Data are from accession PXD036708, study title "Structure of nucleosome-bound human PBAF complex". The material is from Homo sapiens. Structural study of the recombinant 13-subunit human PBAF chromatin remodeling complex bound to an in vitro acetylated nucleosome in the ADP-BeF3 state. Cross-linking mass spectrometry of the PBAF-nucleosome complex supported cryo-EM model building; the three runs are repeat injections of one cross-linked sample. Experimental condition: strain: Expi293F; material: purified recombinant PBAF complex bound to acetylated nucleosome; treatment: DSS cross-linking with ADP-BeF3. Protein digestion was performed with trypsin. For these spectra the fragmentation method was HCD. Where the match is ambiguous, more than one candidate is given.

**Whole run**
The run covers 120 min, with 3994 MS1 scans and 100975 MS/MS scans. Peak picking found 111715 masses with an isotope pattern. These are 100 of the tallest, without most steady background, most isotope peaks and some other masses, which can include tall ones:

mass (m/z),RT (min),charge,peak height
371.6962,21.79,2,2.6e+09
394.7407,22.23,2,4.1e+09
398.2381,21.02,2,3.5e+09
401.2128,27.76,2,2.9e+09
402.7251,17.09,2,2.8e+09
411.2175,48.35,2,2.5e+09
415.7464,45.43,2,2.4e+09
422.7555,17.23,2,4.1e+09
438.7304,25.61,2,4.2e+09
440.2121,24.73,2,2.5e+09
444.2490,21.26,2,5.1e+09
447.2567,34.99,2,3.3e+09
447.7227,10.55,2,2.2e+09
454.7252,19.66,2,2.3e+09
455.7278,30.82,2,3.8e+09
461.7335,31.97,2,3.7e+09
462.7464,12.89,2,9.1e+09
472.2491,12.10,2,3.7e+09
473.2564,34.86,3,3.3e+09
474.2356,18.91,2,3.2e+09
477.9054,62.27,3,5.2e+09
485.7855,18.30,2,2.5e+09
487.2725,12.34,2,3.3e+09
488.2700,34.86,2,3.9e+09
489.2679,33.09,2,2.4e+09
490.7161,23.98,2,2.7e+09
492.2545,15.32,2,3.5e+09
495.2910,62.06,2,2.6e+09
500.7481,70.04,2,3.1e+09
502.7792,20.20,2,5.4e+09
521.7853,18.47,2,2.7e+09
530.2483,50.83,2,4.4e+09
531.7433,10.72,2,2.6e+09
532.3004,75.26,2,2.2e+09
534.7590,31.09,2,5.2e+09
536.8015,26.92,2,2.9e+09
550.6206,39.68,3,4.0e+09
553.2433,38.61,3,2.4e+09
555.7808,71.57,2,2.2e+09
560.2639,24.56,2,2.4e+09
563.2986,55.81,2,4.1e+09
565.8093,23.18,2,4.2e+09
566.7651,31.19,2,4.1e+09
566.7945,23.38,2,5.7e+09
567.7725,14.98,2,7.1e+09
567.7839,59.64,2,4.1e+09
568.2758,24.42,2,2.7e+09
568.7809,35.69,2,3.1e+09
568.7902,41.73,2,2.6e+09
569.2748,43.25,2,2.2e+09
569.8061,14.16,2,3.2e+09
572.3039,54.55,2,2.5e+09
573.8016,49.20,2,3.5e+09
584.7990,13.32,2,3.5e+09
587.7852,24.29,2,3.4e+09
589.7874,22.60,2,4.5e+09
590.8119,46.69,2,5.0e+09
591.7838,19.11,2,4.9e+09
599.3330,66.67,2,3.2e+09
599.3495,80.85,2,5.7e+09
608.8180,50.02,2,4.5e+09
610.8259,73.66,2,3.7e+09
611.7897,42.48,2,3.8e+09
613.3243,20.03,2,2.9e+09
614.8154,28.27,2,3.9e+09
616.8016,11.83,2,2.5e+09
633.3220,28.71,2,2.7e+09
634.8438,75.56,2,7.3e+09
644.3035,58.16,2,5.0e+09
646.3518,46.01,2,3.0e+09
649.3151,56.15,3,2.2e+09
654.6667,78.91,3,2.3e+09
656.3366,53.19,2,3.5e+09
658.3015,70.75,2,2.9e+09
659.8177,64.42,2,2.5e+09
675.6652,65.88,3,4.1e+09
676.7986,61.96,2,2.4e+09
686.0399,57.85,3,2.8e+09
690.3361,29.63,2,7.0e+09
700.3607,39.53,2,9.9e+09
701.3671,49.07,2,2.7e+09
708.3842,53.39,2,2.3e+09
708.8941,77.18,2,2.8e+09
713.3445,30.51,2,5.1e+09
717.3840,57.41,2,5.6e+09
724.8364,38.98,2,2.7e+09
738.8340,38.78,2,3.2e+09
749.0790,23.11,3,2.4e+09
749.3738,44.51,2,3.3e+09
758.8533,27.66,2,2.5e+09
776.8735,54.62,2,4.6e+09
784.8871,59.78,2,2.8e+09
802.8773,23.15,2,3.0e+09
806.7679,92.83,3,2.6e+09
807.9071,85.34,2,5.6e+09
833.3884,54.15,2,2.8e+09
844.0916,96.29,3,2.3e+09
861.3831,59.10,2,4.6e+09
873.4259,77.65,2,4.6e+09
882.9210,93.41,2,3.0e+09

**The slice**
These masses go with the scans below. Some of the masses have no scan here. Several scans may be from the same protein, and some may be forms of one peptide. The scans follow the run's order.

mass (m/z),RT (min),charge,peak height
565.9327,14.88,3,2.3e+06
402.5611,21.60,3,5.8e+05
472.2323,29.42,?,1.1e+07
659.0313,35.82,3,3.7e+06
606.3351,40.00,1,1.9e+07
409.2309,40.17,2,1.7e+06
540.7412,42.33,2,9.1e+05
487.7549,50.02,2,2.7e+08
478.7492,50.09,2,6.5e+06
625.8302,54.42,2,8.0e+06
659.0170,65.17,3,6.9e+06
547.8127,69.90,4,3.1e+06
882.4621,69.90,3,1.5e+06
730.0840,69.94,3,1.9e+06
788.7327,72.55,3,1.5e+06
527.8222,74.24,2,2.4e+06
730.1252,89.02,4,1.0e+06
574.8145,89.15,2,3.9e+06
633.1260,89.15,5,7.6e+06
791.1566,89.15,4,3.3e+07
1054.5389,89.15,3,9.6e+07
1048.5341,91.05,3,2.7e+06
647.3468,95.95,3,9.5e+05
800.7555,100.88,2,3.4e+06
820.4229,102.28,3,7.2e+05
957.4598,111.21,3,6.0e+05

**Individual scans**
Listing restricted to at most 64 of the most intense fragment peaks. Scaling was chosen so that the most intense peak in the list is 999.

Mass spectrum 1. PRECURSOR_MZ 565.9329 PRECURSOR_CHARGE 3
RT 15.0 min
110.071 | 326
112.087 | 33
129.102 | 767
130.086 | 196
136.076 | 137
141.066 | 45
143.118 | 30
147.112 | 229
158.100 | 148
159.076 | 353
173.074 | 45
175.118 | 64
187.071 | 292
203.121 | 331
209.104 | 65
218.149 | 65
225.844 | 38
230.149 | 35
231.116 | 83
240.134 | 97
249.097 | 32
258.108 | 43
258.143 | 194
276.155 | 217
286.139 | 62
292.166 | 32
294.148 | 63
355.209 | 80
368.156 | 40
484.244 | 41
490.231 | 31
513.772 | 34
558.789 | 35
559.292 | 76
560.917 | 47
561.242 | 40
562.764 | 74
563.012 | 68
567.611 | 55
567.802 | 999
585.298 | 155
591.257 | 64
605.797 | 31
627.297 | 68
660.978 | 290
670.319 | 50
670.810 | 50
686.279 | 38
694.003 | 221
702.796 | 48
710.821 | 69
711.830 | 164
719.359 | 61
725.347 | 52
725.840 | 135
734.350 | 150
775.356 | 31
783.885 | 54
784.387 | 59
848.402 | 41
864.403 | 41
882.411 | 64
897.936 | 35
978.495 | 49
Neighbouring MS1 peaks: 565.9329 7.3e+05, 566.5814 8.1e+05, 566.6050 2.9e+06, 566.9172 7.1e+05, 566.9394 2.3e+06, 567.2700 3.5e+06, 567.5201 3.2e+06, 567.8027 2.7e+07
Interpreted peaks: none
Candidates, best first: no reliable match

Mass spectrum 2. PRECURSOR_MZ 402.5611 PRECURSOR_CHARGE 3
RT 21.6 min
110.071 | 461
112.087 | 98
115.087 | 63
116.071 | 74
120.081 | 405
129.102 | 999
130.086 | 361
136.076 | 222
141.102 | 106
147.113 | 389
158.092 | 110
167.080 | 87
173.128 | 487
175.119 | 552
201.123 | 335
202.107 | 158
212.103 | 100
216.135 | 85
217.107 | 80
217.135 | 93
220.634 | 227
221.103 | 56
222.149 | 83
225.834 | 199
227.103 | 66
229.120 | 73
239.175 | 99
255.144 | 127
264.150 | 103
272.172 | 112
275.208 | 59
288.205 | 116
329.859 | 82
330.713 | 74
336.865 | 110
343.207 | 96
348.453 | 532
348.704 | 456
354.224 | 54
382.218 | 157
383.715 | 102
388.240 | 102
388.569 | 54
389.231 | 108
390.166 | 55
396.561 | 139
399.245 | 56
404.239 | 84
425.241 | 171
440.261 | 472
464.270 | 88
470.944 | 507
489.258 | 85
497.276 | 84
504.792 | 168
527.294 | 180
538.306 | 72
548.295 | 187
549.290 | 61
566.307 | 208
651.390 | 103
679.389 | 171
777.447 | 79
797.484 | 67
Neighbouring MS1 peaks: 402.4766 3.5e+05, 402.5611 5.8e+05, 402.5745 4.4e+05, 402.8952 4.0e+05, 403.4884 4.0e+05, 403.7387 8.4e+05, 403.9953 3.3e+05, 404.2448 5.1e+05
Interpreted peaks:
175.12  y1 +R
272.17  y2 +P
343.21  y3 +A
440.26  y4 +P
220.63  y4++
527.29  y5 +S
264.15  y5++
382.22  b4
566.31  b6 +PS
679.39  b7 +L
383.72  b8++ +S
158.09  y1-NH3
255.14  y2-NH3
548.30  b6-H2O
354.22  a4
538.31  a6
651.39  a7
396.56  parent-H2O+++
112.09  immonium R-NH3
Candidates, best first:
#1 RPGAPSLSPAPR	very high
Source protein: DDB1- and CUL4-associated factor 10 (DCAF10, Q5QP82)

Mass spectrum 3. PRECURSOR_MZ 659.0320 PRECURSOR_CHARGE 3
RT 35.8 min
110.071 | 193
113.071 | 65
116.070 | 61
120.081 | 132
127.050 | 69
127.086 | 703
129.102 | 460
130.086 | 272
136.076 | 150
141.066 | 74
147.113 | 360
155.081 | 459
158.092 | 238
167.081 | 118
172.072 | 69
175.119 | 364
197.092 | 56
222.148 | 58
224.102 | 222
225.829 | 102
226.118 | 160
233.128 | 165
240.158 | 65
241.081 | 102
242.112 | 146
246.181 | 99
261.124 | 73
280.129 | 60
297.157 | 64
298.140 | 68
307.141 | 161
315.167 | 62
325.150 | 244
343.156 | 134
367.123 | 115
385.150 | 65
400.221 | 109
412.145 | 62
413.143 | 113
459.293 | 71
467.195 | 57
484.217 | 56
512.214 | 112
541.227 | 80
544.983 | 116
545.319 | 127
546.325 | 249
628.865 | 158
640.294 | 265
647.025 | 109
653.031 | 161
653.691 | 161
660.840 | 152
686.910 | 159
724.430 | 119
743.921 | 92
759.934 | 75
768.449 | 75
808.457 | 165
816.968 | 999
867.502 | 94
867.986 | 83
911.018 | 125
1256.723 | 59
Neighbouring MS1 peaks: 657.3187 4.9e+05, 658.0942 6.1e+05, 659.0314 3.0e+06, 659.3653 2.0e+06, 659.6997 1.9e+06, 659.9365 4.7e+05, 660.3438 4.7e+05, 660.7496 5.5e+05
Interpreted peaks: none
Candidates, best first: not identified

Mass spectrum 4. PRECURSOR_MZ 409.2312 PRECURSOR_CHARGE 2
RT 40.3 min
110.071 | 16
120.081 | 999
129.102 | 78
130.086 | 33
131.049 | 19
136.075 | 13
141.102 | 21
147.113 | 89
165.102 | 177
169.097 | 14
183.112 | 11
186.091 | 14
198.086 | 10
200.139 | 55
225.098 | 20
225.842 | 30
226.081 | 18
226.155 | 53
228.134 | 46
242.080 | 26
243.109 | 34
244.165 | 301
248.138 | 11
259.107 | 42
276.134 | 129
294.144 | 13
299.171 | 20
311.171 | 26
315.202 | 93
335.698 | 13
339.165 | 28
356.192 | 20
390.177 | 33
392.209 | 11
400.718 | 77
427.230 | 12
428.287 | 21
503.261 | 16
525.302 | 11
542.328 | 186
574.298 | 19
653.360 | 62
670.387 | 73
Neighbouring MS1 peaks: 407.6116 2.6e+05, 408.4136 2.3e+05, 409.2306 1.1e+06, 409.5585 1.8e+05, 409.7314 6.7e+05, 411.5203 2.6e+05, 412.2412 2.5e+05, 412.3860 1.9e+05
Interpreted peaks:
147.11  y1 +K
244.17  y2 +P
315.20  y3 +A
542.33  y5 +QV
670.39  y7 +GA
335.70  y7++
276.13  b3 +FGA
503.26  b5 +QV
574.30  b6 +A
129.10  y1-H2O
130.09  y1-NH3
226.16  y2-H2O
525.30  y5-NH3
653.36  y7-NH3
248.14  a3
400.72  parent-NH3++
141.10  AP-CO internal
169.10  AP internal
200.14  QV-CO internal
228.13  QV internal
299.17  AQV internal
356.19  GAQV internal
120.08  immonium F
Candidates, best first:
#1 FGAQVAPK	very high
Source protein: Vigilin (HDLBP, Q00341)

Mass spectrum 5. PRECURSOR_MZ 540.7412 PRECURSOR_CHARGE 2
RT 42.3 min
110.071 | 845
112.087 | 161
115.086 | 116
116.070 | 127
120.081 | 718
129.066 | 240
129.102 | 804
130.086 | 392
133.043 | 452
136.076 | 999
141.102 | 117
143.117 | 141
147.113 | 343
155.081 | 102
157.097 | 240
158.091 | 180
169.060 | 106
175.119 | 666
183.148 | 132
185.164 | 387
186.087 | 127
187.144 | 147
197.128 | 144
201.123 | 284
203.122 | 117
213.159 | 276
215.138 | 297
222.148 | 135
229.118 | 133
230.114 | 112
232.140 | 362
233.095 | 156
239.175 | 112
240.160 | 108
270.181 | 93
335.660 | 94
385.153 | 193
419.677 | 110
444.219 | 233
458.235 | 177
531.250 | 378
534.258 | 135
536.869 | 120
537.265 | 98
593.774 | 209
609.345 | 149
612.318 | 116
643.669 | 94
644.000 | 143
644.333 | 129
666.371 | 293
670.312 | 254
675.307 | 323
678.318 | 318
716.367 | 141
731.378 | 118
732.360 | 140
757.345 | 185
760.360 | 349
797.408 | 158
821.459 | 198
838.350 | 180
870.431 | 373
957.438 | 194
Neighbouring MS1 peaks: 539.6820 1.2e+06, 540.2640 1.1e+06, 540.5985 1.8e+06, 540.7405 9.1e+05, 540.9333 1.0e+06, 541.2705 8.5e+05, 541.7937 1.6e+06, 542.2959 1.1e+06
Interpreted peaks:
175.12  y1 +R
232.14  y2 +G
444.22  y4 +PD
531.25  y5 +S
678.32  y6 +F
838.35  y7 +C[Carbamidomethyl]
419.68  y7++
158.09  y1-NH3
385.15  b3-H2O
215.14  a2
112.09  immonium R-NH3
120.08  immonium F
133.04  immonium C(cam)
Candidates, best first:
#1 ELC[Carbamidomethyl]FSPDGR	very high
Source protein: DDB1- and CUL4-associated factor 10 (DCAF10, Q5QP82)

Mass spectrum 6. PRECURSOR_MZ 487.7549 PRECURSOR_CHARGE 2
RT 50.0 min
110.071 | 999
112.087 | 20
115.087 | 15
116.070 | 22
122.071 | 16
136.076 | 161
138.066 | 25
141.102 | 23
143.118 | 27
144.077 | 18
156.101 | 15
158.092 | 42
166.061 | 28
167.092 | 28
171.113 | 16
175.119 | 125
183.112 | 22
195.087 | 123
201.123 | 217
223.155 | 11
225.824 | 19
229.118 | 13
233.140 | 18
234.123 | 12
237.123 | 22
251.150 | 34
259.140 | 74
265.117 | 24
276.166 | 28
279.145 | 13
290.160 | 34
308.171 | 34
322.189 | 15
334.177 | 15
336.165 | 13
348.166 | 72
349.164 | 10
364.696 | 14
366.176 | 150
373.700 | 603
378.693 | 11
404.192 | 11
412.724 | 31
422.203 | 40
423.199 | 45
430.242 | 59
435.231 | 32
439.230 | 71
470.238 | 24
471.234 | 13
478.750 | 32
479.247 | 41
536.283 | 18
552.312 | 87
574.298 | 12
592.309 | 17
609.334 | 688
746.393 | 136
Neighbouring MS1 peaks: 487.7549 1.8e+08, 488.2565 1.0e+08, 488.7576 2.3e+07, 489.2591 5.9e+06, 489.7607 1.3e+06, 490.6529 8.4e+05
Interpreted peaks:
175.12  y1 +R
423.20  y3 +TM[Oxidation]
536.28  y4 +L
201.12  b2 +VT
439.23  b4 +HT
552.31  b5 +L
158.09  y1-NH3
378.69  y6-H2O++
183.11  b2-H2O
478.75  parent-H2O++
479.25  parent-NH3++
110.07  immonium H
112.09  immonium R-NH3
Candidates, best first:
#1 VTHTLTM[Oxidation]R	very low
Source protein: Serine/threonine-protein phosphatase with EF-hands 2 (PPEF2, O14830), if the peptide is right

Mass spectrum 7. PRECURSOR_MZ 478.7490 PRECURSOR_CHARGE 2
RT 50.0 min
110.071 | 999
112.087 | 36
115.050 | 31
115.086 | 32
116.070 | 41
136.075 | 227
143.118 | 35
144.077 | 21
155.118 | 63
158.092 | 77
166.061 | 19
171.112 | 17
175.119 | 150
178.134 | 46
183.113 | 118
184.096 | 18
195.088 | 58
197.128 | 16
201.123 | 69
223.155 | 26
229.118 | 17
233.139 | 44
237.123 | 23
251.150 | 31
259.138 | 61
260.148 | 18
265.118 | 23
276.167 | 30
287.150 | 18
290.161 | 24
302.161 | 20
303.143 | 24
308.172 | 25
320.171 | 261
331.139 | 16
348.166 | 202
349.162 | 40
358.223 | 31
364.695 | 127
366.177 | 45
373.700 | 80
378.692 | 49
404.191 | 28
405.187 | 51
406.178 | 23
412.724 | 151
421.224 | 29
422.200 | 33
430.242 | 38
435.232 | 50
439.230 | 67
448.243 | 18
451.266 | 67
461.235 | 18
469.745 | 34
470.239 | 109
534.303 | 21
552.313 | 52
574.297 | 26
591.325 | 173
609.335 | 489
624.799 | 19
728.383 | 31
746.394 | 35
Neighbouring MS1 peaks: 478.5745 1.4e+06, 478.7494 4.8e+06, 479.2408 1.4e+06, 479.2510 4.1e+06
Interpreted peaks:
175.12  y1 +R
405.19  y3 +T[Dehydrated]M[Oxidation]
378.69  y6++ +HTL
201.12  b2 +VT
439.23  b4 +HT
552.31  b5 +L
158.09  y1-NH3
183.11  b2-H2O
320.17  b3-H2O
534.30  b5-H2O
469.75  parent-H2O++
470.24  parent-NH3++
197.13  LT[Dehydrated] internal
435.23  HTLT[Dehydrated] internal
110.07  immonium H
112.09  immonium R-NH3
Candidates, best first:
#1 VTHTLT[Dehydrated]M[Oxidation]R	high
Source protein: Serine/threonine-protein phosphatase with EF-hands 2 (PPEF2, O14830)

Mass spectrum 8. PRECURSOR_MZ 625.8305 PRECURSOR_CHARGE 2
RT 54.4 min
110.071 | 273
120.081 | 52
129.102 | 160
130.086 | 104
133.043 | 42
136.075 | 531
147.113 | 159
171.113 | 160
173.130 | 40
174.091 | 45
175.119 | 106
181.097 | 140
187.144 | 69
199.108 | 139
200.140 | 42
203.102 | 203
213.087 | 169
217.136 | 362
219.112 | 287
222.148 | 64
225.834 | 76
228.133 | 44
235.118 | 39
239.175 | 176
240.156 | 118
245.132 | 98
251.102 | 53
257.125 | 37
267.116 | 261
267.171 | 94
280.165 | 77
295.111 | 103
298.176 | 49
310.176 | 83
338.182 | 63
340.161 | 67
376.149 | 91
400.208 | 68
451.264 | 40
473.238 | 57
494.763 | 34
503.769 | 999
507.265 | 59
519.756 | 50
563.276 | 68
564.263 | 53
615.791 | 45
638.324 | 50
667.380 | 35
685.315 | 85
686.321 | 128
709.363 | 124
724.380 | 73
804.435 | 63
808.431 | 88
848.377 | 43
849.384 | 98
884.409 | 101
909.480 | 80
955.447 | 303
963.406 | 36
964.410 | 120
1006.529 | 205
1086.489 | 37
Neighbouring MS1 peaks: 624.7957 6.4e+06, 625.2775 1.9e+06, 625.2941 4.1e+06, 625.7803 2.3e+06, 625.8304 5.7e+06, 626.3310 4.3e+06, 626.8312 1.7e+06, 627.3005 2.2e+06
Interpreted peaks:
203.10  y2 +PS
340.16  y3 +H
638.32  y6 +ANI
709.36  y7 +A
808.43  y8 +V
909.48  y9 +T
1006.53  y10 +P
503.77  y10++
245.13  b2 +MI
494.76  y10-H2O++
217.14  a2
257.13  AAN internal
280.17  PTV-H2O internal
298.18  PTV internal
110.07  immonium H
Candidates, best first:
#1 MIPTVAANIHPS	very high
Source protein: SWI/SNF complex subunit SMARCC1 (SMARCC1, Q92922)

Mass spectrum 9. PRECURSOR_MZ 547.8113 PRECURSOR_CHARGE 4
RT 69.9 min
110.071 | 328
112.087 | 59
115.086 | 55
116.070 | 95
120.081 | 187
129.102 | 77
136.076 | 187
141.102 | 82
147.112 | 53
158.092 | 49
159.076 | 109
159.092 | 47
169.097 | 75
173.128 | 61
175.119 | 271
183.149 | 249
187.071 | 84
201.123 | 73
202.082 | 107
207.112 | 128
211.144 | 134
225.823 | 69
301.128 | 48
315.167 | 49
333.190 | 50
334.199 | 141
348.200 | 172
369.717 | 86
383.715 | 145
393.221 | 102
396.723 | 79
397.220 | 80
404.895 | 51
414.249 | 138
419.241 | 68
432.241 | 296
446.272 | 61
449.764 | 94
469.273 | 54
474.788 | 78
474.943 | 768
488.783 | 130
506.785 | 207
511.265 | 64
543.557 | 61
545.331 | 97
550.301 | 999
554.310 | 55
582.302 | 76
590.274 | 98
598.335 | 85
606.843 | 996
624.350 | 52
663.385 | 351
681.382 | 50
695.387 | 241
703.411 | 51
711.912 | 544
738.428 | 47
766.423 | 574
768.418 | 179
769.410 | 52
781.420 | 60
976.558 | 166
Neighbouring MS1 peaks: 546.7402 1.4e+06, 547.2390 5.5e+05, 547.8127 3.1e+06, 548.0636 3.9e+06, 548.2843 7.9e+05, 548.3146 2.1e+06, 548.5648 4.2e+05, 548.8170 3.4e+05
Interpreted peaks:
175.12  y1 +R
414.25  y4 +PAA
393.22  y7++ +SQR
449.76  y8++ +L
506.79  y9++ +N
550.30  y10++ +S
606.84  y11++ +L
404.90  y11+++
663.39  y12++ +L
711.91  y13++ +P
474.94  y13+++
169.10  b2 +AP
419.24  b4 +LH
582.30  b5 +Y
695.39  b6 +L
348.20  b6++
766.42  b7 +A
383.72  b7++
432.24  b8++ +P
976.56  b9 +L
488.78  b9++
545.33  b10++ +L
158.09  y1-NH3
397.22  y4-NH3
681.38  y6-NH3
598.34  y11-NH3++
738.43  y14-H2O++
141.10  a2
554.31  a5
543.56  parent-NH3++++
173.13  LS-CO internal
183.15  PL-CO internal
201.12  LS internal
202.08  SN internal
211.14  PL internal
301.13  HY internal
315.17  LSN internal
511.27  PLHY internal
624.35  PLHYL internal
110.07  immonium H
112.09  immonium R-NH3
136.08  immonium Y
Candidates, best first:
#1 APLHYLAPLLSNLSQRPAAR	very high
Source protein: Protein HGH1 homolog (HGH1, Q9BTY7)

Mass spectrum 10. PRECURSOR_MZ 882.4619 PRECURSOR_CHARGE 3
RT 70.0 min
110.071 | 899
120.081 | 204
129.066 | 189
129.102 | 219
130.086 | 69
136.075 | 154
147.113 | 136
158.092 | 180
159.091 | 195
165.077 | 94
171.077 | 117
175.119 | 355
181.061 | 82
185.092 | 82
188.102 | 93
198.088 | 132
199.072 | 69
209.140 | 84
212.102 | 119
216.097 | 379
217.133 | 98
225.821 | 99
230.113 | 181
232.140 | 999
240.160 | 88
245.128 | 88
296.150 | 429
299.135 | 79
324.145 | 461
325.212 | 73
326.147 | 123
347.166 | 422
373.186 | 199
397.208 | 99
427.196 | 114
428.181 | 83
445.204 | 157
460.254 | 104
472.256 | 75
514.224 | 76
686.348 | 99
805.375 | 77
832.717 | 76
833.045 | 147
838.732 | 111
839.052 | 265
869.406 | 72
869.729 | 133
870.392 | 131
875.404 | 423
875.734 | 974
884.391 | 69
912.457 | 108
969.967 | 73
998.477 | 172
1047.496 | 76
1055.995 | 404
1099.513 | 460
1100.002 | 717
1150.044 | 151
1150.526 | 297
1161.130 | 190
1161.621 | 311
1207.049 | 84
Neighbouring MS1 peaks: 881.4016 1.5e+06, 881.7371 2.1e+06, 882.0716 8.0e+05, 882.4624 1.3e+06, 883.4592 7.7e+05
Interpreted peaks: none
Candidates, best first: no reliable match

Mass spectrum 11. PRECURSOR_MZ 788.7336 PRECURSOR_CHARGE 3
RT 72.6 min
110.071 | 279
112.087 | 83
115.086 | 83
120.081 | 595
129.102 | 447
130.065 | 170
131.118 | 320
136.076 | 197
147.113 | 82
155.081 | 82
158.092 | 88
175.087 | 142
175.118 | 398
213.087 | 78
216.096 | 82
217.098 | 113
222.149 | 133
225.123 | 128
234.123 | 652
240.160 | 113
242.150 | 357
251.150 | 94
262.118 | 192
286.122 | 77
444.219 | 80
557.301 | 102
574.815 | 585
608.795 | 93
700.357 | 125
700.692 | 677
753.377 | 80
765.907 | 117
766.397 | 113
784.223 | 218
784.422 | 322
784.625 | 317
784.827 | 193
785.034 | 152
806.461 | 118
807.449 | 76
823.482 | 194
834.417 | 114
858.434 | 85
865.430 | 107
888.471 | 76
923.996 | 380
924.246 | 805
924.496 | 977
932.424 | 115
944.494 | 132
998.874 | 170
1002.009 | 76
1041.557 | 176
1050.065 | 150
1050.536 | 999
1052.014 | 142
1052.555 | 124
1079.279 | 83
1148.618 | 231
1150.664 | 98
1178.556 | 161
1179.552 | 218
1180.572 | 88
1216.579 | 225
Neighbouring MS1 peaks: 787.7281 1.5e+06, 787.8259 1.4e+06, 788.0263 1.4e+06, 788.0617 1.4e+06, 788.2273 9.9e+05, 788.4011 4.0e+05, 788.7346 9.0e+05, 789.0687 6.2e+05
Interpreted peaks:
175.12  y1 +R
823.48  y8
1148.62  y11 +PPM
574.82  y11++
765.91  y15++
251.15  b2 +IH
834.42  b9
1216.58  b13
608.80  b13++
158.09  y1-NH3
806.46  y8-NH3
110.07  immonium H
112.09  immonium R-NH3
Candidates, best first:
#1 IHPSGSGPTPPGMPPMPGNILGPR	low
Source protein: SWI/SNF complex subunit SMARCC1 (SMARCC1, Q92922), if the peptide is right

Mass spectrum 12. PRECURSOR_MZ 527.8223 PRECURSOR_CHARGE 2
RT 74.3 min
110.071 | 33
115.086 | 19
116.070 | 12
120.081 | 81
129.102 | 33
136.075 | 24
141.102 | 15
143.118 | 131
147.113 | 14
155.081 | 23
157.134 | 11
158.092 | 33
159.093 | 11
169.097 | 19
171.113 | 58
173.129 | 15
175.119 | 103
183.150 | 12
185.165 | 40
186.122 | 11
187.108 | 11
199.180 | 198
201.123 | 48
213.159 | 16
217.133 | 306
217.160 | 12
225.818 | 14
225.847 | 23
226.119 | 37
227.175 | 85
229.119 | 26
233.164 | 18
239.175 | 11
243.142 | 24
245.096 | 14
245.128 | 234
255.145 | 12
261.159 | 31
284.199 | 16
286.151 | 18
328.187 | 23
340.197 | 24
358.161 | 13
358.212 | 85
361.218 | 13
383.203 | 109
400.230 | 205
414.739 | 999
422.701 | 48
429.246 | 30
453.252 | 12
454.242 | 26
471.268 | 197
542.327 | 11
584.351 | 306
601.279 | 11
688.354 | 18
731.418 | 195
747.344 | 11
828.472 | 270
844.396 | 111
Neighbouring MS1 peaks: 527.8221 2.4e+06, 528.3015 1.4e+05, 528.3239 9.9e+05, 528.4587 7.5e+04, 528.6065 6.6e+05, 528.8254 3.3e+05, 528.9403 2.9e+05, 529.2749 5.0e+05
Interpreted peaks:
175.12  y1 +R
400.23  y4 +PGA
471.27  y5 +A
584.35  y6 +L
731.42  y7 +F
828.47  y8 +P
414.74  y8++
227.18  b2 +LL
158.09  y1-NH3
286.15  y3-NH3
383.20  y4-NH3
454.24  y5-NH3
199.18  a2
141.10  AP-CO internal
155.08  PG internal
169.10  AP internal
217.13  PF-CO internal
226.12  APG internal
233.16  FL-CO internal
245.13  PF internal
261.16  FL internal
358.21  LPF internal
429.25  PFLA internal
120.08  immonium F
Candidates, best first:
#1 LLPFLAPGAR	very high
Source protein: Protein HGH1 homolog (HGH1, Q9BTY7)

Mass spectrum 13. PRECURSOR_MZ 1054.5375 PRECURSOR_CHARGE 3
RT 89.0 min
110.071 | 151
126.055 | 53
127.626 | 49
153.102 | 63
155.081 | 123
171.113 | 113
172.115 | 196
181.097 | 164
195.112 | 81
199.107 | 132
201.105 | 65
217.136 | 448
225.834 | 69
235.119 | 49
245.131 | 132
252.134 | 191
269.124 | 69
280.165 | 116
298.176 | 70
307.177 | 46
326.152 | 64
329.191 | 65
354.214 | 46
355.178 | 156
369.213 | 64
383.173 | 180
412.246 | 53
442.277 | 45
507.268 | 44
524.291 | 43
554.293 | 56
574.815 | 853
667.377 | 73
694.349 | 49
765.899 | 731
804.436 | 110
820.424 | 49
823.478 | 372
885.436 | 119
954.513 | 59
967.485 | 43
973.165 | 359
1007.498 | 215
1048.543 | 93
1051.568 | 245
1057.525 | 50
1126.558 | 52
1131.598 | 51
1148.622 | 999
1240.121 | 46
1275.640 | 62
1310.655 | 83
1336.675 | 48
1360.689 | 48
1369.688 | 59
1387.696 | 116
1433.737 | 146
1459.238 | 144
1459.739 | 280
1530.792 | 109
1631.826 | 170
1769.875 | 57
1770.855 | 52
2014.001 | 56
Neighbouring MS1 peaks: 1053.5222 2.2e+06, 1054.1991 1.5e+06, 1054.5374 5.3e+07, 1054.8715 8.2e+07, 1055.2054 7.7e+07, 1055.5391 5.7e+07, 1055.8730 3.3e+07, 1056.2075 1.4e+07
Interpreted peaks:
329.19  y3 +GPR
442.28  y4 +L
823.48  y8
412.25  y8++
954.51  y9 +M
1051.57  y10 +P
1148.62  y11 +P
574.82  y11++
1336.68  y13 +GM
1057.53  y22++
1310.66  y27++
1459.24  y30++ +PTV
973.17  y30+++
245.13  b2 +MI
1048.54  b10
1433.74  b15
1530.79  b16 +P
765.90  b16++
1631.83  b17 +T
2014.00  b21
1007.50  b21++
1360.69  b28++
1131.60  y11-NH3
524.29  b5-H2O
217.14  a2
155.08  GP internal
171.11  VA internal
181.10  PT-H2O internal
195.11  PP internal
199.11  PT internal
235.12  HP internal
252.13  PPG internal
269.12  PGN internal
280.17  PTV-H2O internal
298.18  PTV internal
326.15  MPP internal
369.21  PTVA internal
383.17  PPGM internal
554.29  PTVAAN internal
110.07  immonium H
1459.74  y30++ iso1
Candidates, best first:
#1 MIPTVAANIHPSGSGPTPPGMPPMPGNILGPR	high
Source protein: SWI/SNF complex subunit SMARCC1 (SMARCC1, Q92922)

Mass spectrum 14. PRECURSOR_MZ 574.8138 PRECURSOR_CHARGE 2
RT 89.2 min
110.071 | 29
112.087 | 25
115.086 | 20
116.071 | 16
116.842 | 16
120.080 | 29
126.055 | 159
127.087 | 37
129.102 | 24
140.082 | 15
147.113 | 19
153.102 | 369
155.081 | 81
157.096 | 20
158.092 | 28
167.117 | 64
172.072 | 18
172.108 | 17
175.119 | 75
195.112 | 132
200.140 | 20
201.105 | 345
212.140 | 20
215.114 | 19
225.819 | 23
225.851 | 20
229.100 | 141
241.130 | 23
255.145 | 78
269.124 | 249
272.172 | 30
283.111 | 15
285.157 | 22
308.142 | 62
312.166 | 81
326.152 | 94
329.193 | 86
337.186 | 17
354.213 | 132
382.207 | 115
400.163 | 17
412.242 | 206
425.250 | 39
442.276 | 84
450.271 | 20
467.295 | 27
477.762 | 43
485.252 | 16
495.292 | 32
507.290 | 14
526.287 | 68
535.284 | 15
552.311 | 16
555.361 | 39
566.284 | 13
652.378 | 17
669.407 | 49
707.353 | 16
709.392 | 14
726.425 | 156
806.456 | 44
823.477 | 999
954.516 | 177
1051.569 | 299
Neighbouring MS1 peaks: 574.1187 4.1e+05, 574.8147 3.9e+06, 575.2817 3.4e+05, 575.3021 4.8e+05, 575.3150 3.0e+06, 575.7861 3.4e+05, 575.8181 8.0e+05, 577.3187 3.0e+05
Compared with scan 13, this peptide measures about 2012.98 Da lighter. The two peak together, so the shorter may have broken off the longer in the ion source. Recurring here: that scan's y3, y4, y8, y8++, y9 and y10.
Interpreted peaks:
175.12  y1 +R
272.17  y2 +P
329.19  y3 +G
442.28  y4 +L
555.36  y5 +I
669.41  y6 +N
726.43  y7 +G
823.48  y8 +P
412.24  y8++
954.52  y9 +M
477.76  y9++
1051.57  y10 +P
526.29  y10++
195.11  b2 +PP
326.15  b3 +M
707.35  b7
158.09  y1-NH3
255.15  y2-NH3
312.17  y3-NH3
425.25  y4-NH3
652.38  y6-NH3
709.39  y7-NH3
806.46  y8-NH3
308.14  b3-H2O
167.12  a2
127.09  PG-CO internal
155.08  PG internal
172.07  GN internal
201.11  PM-CO internal
229.10  PM internal
269.12  PGN internal
285.16  GNI internal
382.21  PGNI internal
400.16  MPGN internal
495.29  PGNIL internal
552.31  PGNILG internal
112.09  immonium R-NH3
Candidates, best first:
#1 PPMPGNILGPR	very high
Source protein: SWI/SNF complex subunit SMARCC1 (SMARCC1, Q92922)

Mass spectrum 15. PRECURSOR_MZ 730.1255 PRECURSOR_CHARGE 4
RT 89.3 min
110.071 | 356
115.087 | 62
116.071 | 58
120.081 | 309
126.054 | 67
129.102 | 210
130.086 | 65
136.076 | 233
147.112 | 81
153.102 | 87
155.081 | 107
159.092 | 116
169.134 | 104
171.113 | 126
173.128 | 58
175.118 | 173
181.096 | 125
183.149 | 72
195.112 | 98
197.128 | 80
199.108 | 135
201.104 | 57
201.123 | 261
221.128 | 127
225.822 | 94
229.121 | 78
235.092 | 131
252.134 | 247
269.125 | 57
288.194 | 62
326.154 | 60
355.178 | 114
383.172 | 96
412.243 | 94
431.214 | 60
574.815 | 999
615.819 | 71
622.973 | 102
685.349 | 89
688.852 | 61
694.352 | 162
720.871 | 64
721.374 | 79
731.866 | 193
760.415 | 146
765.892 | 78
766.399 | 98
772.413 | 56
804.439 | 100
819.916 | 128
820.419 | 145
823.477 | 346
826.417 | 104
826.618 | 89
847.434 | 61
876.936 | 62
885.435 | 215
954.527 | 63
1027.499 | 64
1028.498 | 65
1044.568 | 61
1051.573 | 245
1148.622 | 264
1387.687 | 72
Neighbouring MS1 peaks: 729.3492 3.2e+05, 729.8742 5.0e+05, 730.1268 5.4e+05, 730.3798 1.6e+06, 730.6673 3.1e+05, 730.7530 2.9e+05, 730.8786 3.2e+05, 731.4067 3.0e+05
Compared with scan 13, this peptide measures about 244.12 Da lighter. Recurring here: that scan's y8, y8++, y9, y10, y11 and y11++. Moved by the same mass, divided by the ion's charge: scan 13's b10 to 804.44 (b8 here), b17 to 1387.69 (b15 here), b21++ to 885.44 (b19++ here).
Interpreted peaks:
175.12  y1 +R
823.48  y8
412.24  y8++
954.53  y9 +M
1051.57  y10 +P
1148.62  y11 +P
574.82  y11++
765.89  y15++
199.11  b2 +PT
804.44  b8
1387.69  b15
694.35  b15++
819.92  b18++ +PPG
885.44  b19++ +M
181.10  b2-H2O
685.35  b15-H2O++
171.11  a2
155.08  GP internal
173.13  TV-CO internal
195.11  PP internal
201.12  TV internal
252.13  PPG internal
269.13  PGN internal
326.15  MPP internal
383.17  PPGM internal
110.07  immonium H
766.40  y15++ iso1
820.42  b18++ iso1
Candidates, best first:
#1 PTVAANIHPSGSGPTPPGMPPMPGNILGPR	high
Source protein: SWI/SNF complex subunit SMARCC1 (SMARCC1, Q92922)

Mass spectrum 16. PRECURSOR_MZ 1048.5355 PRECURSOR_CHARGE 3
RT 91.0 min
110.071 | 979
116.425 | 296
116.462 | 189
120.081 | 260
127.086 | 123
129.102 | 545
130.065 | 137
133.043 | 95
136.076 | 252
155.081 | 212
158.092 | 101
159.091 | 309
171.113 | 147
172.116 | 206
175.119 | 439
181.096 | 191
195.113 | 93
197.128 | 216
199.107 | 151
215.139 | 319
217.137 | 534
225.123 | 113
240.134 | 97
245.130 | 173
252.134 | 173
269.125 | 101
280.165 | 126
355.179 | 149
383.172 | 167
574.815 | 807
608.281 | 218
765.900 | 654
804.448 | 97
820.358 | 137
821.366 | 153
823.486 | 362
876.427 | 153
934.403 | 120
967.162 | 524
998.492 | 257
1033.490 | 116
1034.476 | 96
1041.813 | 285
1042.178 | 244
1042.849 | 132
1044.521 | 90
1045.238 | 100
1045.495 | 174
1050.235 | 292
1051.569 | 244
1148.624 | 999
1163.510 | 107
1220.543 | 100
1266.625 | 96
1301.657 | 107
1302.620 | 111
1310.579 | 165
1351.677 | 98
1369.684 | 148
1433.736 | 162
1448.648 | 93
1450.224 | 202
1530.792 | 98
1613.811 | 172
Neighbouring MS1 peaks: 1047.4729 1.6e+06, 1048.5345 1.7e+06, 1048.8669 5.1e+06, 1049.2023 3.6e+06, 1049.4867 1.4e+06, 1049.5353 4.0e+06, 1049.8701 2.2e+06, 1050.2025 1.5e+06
Interpreted peaks:
175.12  y1 +R
823.49  y8
1051.57  y10 +PM
1148.62  y11 +P
574.82  y11++
1433.74  y14 +PGM
1530.79  y15 +P
765.90  y15++
1301.66  y27++
1450.22  y30++ +PTV
967.16  y30+++
245.13  b2 +MI
1613.81  b17
998.49  b21++
1351.68  b28++
158.09  y1-NH3
217.14  a2
127.09  GP-CO internal
155.08  GP internal
171.11  VA internal
181.10  PT-H2O internal
195.11  PP internal
199.11  PT internal
252.13  PPG internal
269.13  PGN internal
383.17  PPGM internal
110.07  immonium H
Candidates, best first:
#1 MIPTVAANIHPS[Dehydrated]GSGPTPPGMPPMPGNILGPR	very low
#2 MIPTVAANIHPSGS[Dehydrated]GPTPPGMPPMPGNILGPR	very low
Localization is not certain.
Source protein: SWI/SNF complex subunit SMARCC1 (SMARCC1, Q92922), if the peptide is right

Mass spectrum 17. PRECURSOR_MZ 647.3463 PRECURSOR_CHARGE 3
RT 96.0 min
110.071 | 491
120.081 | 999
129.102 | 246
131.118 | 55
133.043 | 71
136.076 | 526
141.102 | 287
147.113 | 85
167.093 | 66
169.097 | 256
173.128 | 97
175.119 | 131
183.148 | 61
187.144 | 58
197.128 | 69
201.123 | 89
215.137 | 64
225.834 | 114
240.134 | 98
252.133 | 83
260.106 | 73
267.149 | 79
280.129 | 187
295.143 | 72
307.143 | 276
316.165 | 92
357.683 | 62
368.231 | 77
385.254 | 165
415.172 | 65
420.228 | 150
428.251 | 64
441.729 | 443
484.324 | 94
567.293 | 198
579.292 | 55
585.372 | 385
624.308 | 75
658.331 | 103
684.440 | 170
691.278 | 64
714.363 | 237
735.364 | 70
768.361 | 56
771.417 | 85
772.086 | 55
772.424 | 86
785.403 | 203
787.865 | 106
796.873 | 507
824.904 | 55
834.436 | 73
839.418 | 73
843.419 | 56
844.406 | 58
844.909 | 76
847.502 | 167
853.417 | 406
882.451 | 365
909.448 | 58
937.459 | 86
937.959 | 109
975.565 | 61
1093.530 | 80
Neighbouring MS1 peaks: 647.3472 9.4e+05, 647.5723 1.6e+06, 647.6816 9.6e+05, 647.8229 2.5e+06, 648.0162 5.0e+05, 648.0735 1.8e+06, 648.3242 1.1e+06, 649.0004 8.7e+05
Interpreted peaks:
175.12  y1 +R
385.25  y3 +PL
484.32  y4 +V
585.37  y5 +T
684.44  y6 +V
847.50  y7 +Y
975.57  y8 +Q
201.12  b2 +VT
735.36  b7
834.44  b8 +V
1093.53  b10 +MQ
368.23  y3-NH3
240.13  b3-H2O
173.13  a2
136.08  immonium Y
Candidates, best first:
#1 VTGVTNYVMQYVTVPLR	very high
Source protein: MAP7 domain-containing protein 3 (MAP7D3, Q8IWC1)

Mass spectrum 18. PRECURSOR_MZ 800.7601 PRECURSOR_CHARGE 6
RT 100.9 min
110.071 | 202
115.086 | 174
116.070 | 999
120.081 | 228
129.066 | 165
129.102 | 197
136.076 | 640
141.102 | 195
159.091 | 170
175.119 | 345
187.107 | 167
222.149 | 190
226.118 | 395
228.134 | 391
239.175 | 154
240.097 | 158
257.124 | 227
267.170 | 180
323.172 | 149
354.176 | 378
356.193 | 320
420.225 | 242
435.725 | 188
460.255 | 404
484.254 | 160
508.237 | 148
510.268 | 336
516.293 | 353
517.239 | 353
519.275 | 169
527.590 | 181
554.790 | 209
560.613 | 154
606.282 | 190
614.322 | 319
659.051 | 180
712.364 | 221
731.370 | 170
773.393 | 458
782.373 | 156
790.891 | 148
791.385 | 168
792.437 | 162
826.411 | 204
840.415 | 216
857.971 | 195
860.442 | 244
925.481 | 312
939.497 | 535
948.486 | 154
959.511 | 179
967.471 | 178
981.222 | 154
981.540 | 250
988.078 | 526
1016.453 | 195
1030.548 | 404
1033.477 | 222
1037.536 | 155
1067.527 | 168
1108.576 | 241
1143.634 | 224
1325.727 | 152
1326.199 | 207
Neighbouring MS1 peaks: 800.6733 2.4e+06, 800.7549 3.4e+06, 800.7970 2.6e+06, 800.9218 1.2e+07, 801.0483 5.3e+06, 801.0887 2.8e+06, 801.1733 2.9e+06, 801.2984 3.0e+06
Interpreted peaks: none
Candidates, best first: unknown

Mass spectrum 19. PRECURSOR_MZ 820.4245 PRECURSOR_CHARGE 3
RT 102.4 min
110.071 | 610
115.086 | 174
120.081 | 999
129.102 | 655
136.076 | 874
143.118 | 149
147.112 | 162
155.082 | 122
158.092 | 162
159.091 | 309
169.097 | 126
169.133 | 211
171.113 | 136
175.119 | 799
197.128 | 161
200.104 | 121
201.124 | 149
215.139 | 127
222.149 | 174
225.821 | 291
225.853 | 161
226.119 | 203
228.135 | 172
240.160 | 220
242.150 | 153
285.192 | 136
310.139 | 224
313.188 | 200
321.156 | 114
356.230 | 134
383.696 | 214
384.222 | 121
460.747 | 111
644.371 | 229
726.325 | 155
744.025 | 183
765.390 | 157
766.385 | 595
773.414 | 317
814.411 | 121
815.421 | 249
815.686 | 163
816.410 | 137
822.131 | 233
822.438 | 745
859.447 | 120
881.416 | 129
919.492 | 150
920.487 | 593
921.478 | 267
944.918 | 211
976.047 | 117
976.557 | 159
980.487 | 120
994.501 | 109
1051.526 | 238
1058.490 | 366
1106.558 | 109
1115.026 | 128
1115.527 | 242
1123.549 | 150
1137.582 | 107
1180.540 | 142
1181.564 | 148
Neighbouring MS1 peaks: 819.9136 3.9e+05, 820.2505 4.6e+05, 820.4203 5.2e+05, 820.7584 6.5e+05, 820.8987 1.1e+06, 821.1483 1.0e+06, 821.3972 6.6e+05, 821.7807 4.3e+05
Interpreted peaks:
175.12  y1 +R
766.39  y6
383.70  y6++
881.42  y7 +D
994.50  y8 +I
1123.55  y9 +E
814.41  b7
158.09  y1-NH3
765.39  y13-NH3++
313.19  QLA internal
110.07  immonium H
159.09  immonium W
Candidates, best first:
#1 WSIDQLAVINPVEIDPEDIHR	high
Source protein: Protein aurora borealis (BORA, Q6PGQ7)

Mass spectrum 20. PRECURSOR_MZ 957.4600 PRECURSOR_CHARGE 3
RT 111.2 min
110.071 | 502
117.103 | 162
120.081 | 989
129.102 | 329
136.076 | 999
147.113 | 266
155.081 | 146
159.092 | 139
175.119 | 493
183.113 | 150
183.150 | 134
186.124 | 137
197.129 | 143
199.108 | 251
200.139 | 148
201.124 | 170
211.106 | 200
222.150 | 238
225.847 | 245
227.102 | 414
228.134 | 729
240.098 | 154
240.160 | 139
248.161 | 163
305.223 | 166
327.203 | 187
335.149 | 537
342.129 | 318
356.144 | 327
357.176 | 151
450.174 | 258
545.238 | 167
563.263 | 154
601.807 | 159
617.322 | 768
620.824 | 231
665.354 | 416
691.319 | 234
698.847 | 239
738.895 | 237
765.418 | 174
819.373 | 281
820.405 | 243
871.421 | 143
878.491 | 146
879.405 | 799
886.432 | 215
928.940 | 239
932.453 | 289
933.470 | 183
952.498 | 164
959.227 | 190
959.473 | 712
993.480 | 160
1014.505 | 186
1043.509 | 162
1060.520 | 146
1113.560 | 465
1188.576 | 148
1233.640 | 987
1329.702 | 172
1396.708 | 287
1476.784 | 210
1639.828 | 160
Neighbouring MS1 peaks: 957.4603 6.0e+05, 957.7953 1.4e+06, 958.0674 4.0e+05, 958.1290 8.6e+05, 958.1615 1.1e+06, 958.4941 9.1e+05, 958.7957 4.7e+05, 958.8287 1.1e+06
Interpreted peaks:
175.12  y1 +R
335.15  y2 +C[Carbamidomethyl]
450.17  y3 +D
563.26  y4 +L
691.32  y5 +Q
819.37  y6 +Q
932.45  y7 +L
1060.52  y8 +Q
1188.58  y9 +Q
879.41  y14++
928.94  y15++ +V
545.24  b5
886.43  b8 +LEV
1113.56  b10 +QV
327.20  VQV internal
342.13  PED internal
357.18  ENL internal
Candidates, best first:
#1 GMENLLEVQVPEDVEQQLQQLDC[Carbamidomethyl]R	very high
Source protein: Protein HGH1 homolog (HGH1, Q9BTY7)

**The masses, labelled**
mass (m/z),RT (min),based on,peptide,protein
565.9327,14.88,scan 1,no label,-
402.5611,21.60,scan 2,RPGAPSLSPAPR,DCAF10
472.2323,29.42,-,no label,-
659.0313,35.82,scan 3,no label,-
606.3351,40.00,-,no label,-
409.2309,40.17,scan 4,FGAQVAPK,HDLBP
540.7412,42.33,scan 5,ELC[Carbamidomethyl]FSPDGR,DCAF10
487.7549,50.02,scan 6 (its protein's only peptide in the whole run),VTHTLTM[Oxidation]R (only a guess),"PPEF2, if the peptide is right (rests on one peptide)"
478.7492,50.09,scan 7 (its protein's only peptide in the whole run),VTHTLT[Dehydrated]M[Oxidation]R,PPEF2 (rests on one peptide)
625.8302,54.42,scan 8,MIPTVAANIHPS,SMARCC1
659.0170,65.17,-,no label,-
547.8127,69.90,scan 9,APLHYLAPLLSNLSQRPAAR,HGH1
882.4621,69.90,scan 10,no label,-
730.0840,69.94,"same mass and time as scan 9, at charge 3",APLHYLAPLLSNLSQRPAAR,HGH1
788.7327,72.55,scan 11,IHPSGSGPTPPGMPPMPGNILGPR (uncertain),"SMARCC1, if the peptide is right"
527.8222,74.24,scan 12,LLPFLAPGAR,HGH1
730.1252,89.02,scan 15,PTVAANIHPSGSGPTPPGMPPMPGNILGPR,SMARCC1
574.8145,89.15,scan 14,PPMPGNILGPR,SMARCC1
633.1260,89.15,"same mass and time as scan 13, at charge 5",MIPTVAANIHPSGSGPTPPGMPPMPGNILGPR,SMARCC1
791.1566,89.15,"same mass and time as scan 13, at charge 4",MIPTVAANIHPSGSGPTPPGMPPMPGNILGPR,SMARCC1
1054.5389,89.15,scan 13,MIPTVAANIHPSGSGPTPPGMPPMPGNILGPR,SMARCC1
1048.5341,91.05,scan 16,MIPTVAANIHPS[Dehydrated]GSGPTPPGMPPMPGNILGPR (only a guess),"SMARCC1, if the peptide is right"
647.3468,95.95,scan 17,VTGVTNYVMQYVTVPLR,MAP7D3
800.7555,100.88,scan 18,no label,-
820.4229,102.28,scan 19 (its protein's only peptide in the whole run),WSIDQLAVINPVEIDPEDIHR,BORA (rests on one peptide)
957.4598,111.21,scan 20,GMENLLEVQVPEDVEQQLQQLDC[Carbamidomethyl]R,HGH1

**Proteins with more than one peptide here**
- Scans 2 and 5: 2 peptides of DDB1- and CUL4-associated factor 10 (DCAF10, Q5QP82). These scans cover residues 56-67 and 477-485 of its 559 residues.
- Scans 8, 13, 14 and 15: 4 peptides of SWI/SNF complex subunit SMARCC1 (SMARCC1, Q92922). These scans cover residues 1033-1064 of its 1105 residues. Scans 11 and 16 may belong here too.
- Scans 9, 12 and 20: 3 peptides of Protein HGH1 homolog (HGH1, Q9BTY7). These scans cover residues 25-34, 171-190 and 346-369 of its 390 residues.